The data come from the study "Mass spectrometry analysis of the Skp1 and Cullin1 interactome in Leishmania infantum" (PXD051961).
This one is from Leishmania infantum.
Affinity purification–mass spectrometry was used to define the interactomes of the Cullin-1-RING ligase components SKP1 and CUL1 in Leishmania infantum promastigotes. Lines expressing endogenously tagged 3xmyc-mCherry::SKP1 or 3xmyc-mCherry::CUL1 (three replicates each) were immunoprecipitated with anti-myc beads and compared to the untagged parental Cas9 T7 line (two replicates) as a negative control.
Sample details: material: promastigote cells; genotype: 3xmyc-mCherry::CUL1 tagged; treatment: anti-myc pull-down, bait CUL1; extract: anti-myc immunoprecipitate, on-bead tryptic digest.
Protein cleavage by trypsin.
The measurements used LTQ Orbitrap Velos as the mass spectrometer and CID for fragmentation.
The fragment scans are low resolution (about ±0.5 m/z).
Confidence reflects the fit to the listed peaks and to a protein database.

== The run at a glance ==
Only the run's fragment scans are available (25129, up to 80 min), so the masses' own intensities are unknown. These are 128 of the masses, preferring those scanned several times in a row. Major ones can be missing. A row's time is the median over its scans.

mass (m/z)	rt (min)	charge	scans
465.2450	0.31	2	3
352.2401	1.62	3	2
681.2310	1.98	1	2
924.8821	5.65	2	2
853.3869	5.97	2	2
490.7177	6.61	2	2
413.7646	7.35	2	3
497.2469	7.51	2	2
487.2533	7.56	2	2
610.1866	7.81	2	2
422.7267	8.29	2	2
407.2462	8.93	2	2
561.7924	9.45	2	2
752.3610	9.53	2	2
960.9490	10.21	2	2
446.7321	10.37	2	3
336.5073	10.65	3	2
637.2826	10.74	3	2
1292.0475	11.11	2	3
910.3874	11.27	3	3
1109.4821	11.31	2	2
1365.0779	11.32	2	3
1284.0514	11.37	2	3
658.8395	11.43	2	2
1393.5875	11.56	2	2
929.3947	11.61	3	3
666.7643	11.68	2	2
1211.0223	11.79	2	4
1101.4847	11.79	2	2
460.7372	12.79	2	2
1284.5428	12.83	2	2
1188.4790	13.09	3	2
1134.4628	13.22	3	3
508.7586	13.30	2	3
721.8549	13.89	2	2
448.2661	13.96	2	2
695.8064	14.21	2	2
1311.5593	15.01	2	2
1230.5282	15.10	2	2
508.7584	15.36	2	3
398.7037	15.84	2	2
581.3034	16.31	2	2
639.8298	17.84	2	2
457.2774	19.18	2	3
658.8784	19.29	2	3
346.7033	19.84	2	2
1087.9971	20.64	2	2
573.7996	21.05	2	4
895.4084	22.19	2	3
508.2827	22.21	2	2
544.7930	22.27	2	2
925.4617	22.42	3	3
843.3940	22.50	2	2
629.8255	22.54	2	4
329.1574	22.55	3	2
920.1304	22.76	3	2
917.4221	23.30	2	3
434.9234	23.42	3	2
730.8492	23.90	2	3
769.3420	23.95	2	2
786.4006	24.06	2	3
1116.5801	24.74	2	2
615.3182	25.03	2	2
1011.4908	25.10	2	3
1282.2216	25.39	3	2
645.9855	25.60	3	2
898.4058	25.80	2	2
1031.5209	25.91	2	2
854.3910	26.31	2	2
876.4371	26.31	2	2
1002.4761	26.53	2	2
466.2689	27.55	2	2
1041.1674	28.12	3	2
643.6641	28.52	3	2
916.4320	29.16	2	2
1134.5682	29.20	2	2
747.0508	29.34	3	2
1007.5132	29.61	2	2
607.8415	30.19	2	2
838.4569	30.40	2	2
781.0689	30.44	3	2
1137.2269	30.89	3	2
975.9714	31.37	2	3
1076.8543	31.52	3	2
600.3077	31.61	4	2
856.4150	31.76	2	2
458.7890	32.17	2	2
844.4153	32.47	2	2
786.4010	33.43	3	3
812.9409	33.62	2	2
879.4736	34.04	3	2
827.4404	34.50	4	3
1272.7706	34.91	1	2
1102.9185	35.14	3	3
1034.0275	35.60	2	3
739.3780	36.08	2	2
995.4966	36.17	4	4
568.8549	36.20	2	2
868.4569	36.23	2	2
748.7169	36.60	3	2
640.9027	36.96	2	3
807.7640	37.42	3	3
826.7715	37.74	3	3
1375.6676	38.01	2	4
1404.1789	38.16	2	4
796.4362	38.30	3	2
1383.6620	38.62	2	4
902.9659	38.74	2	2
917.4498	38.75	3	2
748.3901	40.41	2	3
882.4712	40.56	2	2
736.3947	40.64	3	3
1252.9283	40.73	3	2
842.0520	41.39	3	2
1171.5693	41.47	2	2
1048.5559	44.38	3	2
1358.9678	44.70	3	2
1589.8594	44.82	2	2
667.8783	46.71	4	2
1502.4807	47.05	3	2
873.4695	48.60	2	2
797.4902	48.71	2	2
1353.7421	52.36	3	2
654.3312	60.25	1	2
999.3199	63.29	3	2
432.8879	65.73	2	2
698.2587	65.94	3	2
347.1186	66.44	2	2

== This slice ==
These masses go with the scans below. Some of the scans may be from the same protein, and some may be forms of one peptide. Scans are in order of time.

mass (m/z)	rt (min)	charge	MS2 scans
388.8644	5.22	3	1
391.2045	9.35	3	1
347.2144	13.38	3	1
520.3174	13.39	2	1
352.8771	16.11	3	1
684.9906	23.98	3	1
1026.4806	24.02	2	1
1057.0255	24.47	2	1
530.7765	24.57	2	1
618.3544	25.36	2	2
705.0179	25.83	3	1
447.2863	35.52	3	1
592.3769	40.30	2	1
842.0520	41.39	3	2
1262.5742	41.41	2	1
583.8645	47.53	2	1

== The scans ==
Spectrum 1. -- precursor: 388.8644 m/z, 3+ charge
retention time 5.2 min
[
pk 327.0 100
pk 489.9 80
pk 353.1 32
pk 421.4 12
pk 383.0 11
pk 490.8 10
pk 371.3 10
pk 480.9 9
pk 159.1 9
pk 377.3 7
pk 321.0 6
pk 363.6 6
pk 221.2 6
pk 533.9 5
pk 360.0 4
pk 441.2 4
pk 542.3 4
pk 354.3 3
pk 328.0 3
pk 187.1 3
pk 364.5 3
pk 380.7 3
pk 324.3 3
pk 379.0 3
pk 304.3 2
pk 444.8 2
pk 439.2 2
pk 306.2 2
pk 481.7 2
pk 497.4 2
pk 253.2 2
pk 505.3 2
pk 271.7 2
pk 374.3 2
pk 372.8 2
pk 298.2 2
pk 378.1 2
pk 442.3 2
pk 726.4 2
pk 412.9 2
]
Top candidate: SVHDALTHER (prob. 0.99)
Peak identities:
159.1 a2
187.1 b2
221.2 y3++
304.3 y2
306.2 b3-H2O
324.3 b3
327.0 y8+++
363.6 y6++
383.0 prec-H2O+++
421.4 y7++
439.2 b4
441.2 y3
480.9 y8-H2O++
489.9 y8++
542.3 y4
726.4 y6

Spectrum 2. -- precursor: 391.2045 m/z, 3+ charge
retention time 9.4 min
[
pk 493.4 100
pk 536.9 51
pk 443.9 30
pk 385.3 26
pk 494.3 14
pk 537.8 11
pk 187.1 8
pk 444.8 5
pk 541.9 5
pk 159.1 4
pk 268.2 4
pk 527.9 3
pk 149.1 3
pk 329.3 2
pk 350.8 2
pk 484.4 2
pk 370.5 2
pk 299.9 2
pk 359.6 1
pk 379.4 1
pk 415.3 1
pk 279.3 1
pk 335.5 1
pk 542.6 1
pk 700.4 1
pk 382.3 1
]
Top candidate: VSVGESEHISK (prob. 0.99)
Peak identities:
159.1 a2
187.1 b2
268.2 b3-H2O
350.8 y6++
385.3 prec-H2O+++
443.9 y8++
493.4 y9++
527.9 y10-H2O++
536.9 y10++
700.4 y6

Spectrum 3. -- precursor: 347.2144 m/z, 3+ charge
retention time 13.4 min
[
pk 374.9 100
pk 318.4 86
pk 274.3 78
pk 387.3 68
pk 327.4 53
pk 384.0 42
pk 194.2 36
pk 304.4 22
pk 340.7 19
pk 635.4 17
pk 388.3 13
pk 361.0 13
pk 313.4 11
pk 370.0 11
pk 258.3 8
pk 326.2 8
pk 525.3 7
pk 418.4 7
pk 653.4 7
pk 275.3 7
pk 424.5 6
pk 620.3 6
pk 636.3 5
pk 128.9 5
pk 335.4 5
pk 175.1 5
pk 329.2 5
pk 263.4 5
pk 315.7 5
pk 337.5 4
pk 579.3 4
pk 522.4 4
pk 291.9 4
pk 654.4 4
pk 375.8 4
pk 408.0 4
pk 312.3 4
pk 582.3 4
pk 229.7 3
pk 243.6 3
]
Top candidate: KPAIDGALVR (prob. 0.99)
Peak identities:
175.1 y1
194.2 y3++
258.3 y5++
263.4 b5++
274.3 y2
291.9 b6++
315.7 y6++
318.4 b7-H2O++
327.4 b7++
374.9 b8-H2O++
384.0 b8++
387.3 y3
388.3 y3 iso1
408.0 y8++
525.3 b5
582.3 b6
635.4 b7-H2O
636.3 b7-H2O iso1
653.4 b7

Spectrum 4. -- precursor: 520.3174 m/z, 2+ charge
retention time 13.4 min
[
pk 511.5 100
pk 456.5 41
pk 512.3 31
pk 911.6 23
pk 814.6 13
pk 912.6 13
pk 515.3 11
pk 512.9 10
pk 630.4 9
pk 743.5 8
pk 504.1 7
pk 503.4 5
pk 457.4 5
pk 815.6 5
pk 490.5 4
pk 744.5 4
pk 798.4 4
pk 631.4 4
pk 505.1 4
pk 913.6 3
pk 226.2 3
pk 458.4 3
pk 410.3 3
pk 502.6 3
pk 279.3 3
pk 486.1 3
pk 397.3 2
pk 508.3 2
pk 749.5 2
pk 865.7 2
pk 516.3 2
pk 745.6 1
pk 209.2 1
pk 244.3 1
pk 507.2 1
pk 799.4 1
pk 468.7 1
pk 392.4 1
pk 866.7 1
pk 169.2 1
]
Top candidate: KPAIDGALVR (prob. 0.99)
Peak identities:
209.2 b2-NH3
226.2 b2
279.3 b3-H2O
410.3 b4
456.5 y9++
508.3 b5-NH3
511.5 prec-H2O++
512.3 prec-NH3++
515.3 y5
516.3 y5 iso1
630.4 y6
631.4 y6 iso1
743.5 y7
744.5 y7 iso1
749.5 b8-NH3
814.6 y8
815.6 y8 iso1
911.6 y9
912.6 y9 iso1

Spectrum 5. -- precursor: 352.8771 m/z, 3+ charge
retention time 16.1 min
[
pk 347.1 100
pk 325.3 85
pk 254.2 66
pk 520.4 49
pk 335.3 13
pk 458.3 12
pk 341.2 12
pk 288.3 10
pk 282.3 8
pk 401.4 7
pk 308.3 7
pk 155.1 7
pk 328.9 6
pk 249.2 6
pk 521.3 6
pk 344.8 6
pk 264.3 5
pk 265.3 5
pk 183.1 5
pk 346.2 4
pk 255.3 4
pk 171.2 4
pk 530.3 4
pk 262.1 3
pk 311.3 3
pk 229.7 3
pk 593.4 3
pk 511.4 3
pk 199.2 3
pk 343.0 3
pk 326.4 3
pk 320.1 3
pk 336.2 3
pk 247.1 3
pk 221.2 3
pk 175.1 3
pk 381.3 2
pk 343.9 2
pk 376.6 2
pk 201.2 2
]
Top candidate: QRIEELIR (prob. 0.95)
Peak identities:
175.1 y1
288.3 y2
347.1 prec-H2O+++
401.4 y3
530.3 y4

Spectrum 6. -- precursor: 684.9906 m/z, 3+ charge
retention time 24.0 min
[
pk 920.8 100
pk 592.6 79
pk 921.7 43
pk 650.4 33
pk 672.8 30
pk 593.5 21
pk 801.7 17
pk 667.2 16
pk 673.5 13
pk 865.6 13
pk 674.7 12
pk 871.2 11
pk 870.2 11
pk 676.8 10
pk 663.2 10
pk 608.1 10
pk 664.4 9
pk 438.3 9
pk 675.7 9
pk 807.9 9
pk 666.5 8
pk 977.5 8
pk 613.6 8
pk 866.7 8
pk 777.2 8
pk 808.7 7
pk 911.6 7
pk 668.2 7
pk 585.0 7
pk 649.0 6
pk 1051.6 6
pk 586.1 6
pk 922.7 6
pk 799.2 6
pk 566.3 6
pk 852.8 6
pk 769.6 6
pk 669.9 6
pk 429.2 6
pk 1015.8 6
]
Top candidate: VLTWSHEC[Carbamidomethyl]SSGELQGSFK isolated at M+1 (prob. 0.90)
Peak identities:
438.3 y4
566.3 y5
807.9 b14++
865.6 y8
866.7 y8 iso1
870.2 y15++
871.2 b16-H2O++
920.8 y16++

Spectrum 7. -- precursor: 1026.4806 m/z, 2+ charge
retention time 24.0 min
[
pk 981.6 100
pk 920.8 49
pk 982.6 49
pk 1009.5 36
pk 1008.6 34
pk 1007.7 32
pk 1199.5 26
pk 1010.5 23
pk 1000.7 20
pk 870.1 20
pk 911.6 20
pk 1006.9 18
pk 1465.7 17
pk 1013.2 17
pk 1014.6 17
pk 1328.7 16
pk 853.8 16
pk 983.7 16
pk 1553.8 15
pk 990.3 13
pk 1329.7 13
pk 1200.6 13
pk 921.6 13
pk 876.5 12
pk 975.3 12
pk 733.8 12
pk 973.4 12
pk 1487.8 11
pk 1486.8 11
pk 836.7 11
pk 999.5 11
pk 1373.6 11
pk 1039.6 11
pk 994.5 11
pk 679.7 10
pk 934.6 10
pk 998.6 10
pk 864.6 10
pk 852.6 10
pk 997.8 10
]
Top candidate: VLTWSHEC[Carbamidomethyl]SSGELQGSFK (prob. 0.99)
Peak identities:
679.7 y6
733.8 y13++
870.1 y15++
920.8 y16++
934.6 y9-H2O
1039.6 y10
1199.5 y11
1200.6 y11 iso1
1328.7 y12
1329.7 y12 iso1
1373.6 b12
1465.7 y13
1486.8 b13
1487.8 b13 iso1

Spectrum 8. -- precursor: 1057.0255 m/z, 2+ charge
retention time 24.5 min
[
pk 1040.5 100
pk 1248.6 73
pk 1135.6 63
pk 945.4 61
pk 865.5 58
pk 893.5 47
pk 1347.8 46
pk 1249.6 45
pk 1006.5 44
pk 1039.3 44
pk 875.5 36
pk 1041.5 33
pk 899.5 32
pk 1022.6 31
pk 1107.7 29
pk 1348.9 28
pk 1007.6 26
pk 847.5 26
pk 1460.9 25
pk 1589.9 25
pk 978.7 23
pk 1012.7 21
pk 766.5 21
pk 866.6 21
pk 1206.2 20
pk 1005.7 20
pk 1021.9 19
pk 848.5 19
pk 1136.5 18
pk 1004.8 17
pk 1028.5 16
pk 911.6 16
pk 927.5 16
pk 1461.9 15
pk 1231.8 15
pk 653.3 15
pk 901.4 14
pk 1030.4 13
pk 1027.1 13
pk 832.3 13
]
Top candidate: SLDHAELVLEC[Carbamidomethyl]QQQLSSR (prob. 0.90)
Peak identities:
653.3 b6
766.5 b7
847.5 b8-H2O
865.5 b8
866.6 b8 iso1
899.5 y15++
978.7 b9
1004.8 y17-H2O++
1006.5 y8
1007.6 y8 iso1
1107.7 b10
1135.6 y9
1136.5 y9 iso1
1231.8 y10-NH3
1248.6 y10
1249.6 y10 iso1
1347.8 y11
1348.9 y11 iso1
1460.9 y12
1461.9 y12 iso1
1589.9 y13

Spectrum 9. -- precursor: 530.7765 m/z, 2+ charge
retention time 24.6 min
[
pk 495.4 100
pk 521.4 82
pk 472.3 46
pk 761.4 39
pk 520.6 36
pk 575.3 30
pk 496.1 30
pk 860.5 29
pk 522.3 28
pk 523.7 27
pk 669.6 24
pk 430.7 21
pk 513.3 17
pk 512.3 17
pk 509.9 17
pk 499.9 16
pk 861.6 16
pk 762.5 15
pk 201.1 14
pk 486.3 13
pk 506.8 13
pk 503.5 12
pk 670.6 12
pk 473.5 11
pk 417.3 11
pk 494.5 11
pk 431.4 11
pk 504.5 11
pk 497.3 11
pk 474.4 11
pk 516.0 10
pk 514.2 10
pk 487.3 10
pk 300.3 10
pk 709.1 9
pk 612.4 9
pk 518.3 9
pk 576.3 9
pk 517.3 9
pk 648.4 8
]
Top candidate: AEVWSALER (prob. 0.98)
Peak identities:
201.1 b2
300.3 b3
417.3 y3
486.3 b4
495.4 y8++
521.4 prec-H2O++
575.3 y5
576.3 y5 iso1
761.4 y6
762.5 y6 iso1
860.5 y7
861.6 y7 iso1

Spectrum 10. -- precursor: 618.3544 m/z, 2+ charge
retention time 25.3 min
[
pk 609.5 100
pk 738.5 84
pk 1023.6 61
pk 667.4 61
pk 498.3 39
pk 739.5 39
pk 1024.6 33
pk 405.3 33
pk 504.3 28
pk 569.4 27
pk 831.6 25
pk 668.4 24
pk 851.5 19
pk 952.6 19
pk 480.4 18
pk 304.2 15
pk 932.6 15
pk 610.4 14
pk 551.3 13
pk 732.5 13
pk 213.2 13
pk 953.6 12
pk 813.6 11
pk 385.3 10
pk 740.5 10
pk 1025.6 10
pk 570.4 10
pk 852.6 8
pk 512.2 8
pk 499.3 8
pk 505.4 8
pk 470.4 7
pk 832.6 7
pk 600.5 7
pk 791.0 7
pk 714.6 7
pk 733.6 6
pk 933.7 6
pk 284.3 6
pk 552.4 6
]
Top candidate: IVATLAYVTER (prob. 0.99)
Peak identities:
213.2 b2
284.3 b3
304.2 y2
385.3 b4
405.3 y3
470.4 a5
480.4 b5-H2O
498.3 b5
499.3 b5 iso1
504.3 y4
505.4 y4 iso1
551.3 b6-H2O
552.4 b6-H2O iso1
569.4 b6
570.4 b6 iso1
609.5 prec-H2O++
667.4 y5
668.4 y5 iso1
714.6 b7-H2O
732.5 b7
733.6 b7 iso1
738.5 y6
739.5 y6 iso1
813.6 b8-H2O
831.6 b8
832.6 b8 iso1
851.5 y7
852.6 y7 iso1
932.6 b9
933.7 b9 iso1
952.6 y8
953.6 y8 iso1
1023.6 y9
1024.6 y9 iso1

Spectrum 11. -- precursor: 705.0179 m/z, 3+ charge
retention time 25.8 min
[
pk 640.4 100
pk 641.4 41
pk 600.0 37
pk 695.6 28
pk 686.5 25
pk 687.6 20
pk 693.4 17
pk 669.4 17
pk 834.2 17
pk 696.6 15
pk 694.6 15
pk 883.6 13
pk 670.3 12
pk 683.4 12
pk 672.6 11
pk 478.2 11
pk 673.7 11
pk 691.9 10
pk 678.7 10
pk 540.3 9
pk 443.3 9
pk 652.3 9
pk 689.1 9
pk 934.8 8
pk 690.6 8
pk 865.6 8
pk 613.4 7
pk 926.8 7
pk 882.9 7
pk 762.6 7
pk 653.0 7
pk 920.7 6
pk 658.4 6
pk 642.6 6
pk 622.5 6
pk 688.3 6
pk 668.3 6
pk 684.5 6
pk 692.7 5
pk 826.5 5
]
Top candidate: SLDHAELVLEC[Carbamidomethyl]QQQLSSR (prob. 0.90)
Peak identities:
600.0 y15+++
762.6 b13++
826.5 b14++
865.6 b8
882.9 b15++
926.8 b16++

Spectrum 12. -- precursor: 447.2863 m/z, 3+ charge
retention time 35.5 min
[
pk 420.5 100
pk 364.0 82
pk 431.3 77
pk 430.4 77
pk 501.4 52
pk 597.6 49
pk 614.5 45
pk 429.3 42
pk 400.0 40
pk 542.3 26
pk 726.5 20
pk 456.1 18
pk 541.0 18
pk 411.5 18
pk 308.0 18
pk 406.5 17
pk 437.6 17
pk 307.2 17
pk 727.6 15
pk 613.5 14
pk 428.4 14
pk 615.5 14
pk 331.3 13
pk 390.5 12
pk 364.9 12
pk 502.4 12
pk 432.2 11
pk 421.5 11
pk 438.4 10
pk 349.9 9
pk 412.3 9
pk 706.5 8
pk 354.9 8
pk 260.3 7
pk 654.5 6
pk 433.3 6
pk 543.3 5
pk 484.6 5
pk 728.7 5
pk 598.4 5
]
Top candidate: RQSGIALLAGLIK (prob. 0.99)
Peak identities:
260.3 y2
307.2 b6++
308.0 y6++
354.9 b7-H2O++
364.0 b7++
400.0 y8++
411.5 b8-H2O++
420.5 b8++
429.3 b4
430.4 y4
501.4 y5
502.4 y5 iso1
541.0 b11++
542.3 b5
543.3 b5 iso1
597.6 b12++
613.5 b6
614.5 y6
615.5 y6 iso1
726.5 b7

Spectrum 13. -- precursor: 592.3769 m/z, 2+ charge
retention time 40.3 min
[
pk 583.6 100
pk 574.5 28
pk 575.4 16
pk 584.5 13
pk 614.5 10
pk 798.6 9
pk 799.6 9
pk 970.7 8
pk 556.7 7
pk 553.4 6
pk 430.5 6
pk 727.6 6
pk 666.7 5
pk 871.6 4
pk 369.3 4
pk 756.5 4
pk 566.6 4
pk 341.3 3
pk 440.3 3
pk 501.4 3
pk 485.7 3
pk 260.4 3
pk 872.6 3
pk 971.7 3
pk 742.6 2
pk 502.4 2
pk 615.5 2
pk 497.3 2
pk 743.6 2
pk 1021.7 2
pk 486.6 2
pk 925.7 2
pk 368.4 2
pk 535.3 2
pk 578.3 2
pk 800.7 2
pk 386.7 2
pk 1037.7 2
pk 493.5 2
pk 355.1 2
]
Relative to scan 12, this peptide measures about 156.10 Da lighter. The peaks in common include that scan's y2, y4, y5 and y6.
Top candidate: QSGIALLAGLIK (prob. 0.99)
Peak identities:
260.4 y2
369.3 b4-NH3
430.5 y4
440.3 b5-NH3
501.4 y5
553.4 b6-NH3
583.6 prec-H2O++
614.5 y6
615.5 y6 iso1
727.6 y7
798.6 y8

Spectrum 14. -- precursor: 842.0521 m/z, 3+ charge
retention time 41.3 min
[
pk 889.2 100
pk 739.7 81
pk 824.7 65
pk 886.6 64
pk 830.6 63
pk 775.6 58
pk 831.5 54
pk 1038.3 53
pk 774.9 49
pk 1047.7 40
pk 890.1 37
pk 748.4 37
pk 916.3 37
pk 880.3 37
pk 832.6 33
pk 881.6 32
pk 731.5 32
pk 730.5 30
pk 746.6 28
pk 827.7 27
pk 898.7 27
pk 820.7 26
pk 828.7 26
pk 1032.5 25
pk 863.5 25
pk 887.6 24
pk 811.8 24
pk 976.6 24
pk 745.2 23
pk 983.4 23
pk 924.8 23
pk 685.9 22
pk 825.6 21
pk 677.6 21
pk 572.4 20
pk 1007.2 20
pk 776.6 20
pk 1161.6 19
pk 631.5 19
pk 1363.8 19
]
Top candidate: ADFETLADLANSDFQGYNTFER (prob. 0.90)
Peak identities:
677.6 b6
730.5 b7-H2O or y12-H2O++
739.7 y12++
748.4 b7
774.9 y13++
863.5 b8
886.6 y7
887.6 y7 iso1
889.2 y15++
924.8 y16++
976.6 b9
1047.7 b10
1161.6 y9 or b11
1363.8 y11 or b13

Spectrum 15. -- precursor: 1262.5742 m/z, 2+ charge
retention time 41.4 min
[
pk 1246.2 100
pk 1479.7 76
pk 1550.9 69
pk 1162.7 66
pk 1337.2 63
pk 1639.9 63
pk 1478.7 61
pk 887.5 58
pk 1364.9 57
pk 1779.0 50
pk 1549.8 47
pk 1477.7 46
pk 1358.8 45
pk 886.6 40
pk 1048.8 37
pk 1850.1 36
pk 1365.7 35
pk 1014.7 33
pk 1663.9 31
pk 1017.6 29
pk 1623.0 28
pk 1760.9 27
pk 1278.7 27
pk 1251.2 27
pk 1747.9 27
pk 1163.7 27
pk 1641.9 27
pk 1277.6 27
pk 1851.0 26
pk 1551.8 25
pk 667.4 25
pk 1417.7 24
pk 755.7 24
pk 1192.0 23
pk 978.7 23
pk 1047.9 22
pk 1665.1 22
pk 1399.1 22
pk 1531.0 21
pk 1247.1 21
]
Top candidate: ADFETLADLANSDFQGYNTFER (prob. 0.60)
Peak identities:
886.6 y7
1014.7 y8
1047.9 b10
1477.7 y12

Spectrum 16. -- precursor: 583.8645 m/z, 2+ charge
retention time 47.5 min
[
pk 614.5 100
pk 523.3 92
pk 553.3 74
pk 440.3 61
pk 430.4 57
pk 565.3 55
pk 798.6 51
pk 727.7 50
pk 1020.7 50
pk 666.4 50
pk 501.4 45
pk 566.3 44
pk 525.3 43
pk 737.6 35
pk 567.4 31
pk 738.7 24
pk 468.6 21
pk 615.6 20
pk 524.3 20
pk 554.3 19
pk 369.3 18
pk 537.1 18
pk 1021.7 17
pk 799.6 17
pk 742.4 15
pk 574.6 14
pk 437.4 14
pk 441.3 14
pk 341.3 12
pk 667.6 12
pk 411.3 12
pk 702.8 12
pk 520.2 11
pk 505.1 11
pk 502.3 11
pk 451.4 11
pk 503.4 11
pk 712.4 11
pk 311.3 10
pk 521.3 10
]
Compared with scan 13, the neutral mass is about 17.02 Da lighter. Recurring here: that scan's y4, y5, y6, y7 and y8.
Top candidate: [Gln->pyro-Glu]-QSGIALLAGLIK (prob. 0.99)
Peak identities:
341.3 a4
369.3 b4
430.4 y4
440.3 b5
441.3 b5 iso1
501.4 y5
502.3 y5 iso1
553.3 b6
554.3 b6 iso1
614.5 y6
615.6 y6 iso1
666.4 b7
727.7 y7
737.6 b8
798.6 y8
799.6 y8 iso1
1020.7 b11
1021.7 b11 iso1

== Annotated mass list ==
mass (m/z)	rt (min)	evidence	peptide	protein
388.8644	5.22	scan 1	SVHDALTHER	Cullin-like_protein-like_protein (A0A6L0XQK8)
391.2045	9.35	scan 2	VSVGESEHISK	Cullin-like_protein-like_protein (A0A6L0XQK8)
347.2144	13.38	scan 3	KPAIDGALVR	Cullin-like_protein-like_protein (A0A6L0XQK8)
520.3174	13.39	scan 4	KPAIDGALVR	Cullin-like_protein-like_protein (A0A6L0XQK8)
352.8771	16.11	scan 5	QRIEELIR	Cullin-like_protein-like_protein (A0A6L0XQK8)
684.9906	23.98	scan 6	VLTWSHEC[Carbamidomethyl]SSGELQGSFK isolated at M+1	Cullin-like_protein-like_protein (A0A6L0XQK8)
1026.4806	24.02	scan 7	VLTWSHEC[Carbamidomethyl]SSGELQGSFK	Cullin-like_protein-like_protein (A0A6L0XQK8)
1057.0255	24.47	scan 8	SLDHAELVLEC[Carbamidomethyl]QQQLSSR	Cullin-like_protein-like_protein (A0A6L0XQK8)
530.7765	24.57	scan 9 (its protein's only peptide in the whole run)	AEVWSALER	Unconventional_myosin (A0A6L0XMH7) (rests on one peptide)
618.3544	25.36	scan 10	IVATLAYVTER	Cullin-like_protein-like_protein (A0A6L0XQK8)
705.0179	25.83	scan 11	SLDHAELVLEC[Carbamidomethyl]QQQLSSR	Cullin-like_protein-like_protein (A0A6L0XQK8)
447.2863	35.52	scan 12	RQSGIALLAGLIK	Cullin-like_protein-like_protein (A0A6L0XQK8)
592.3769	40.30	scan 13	QSGIALLAGLIK	Cullin-like_protein-like_protein (A0A6L0XQK8)
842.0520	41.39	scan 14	ADFETLADLANSDFQGYNTFER	Cullin-like_protein-like_protein (A0A6L0XQK8)
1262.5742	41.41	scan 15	ADFETLADLANSDFQGYNTFER (uncertain)	Cullin-like_protein-like_protein (A0A6L0XQK8), if the peptide is right
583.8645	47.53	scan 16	[Gln->pyro-Glu]-QSGIALLAGLIK	Cullin-like_protein-like_protein (A0A6L0XQK8)

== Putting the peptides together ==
- Scans 1, 2, 3, 4, 5, 6, 7, 8, 10, 11, 12, 13, 14 and 16: 10 peptides of Cullin-like_protein-like_protein (LINF_240029100, A0A6L0XQK8). These scans cover residues 14-35, 228-237, 299-311, 420-430, 551-568, 659-669, 676-685, 692-709 and 719-726 of its 744 residues. Scan 15 may belong here too.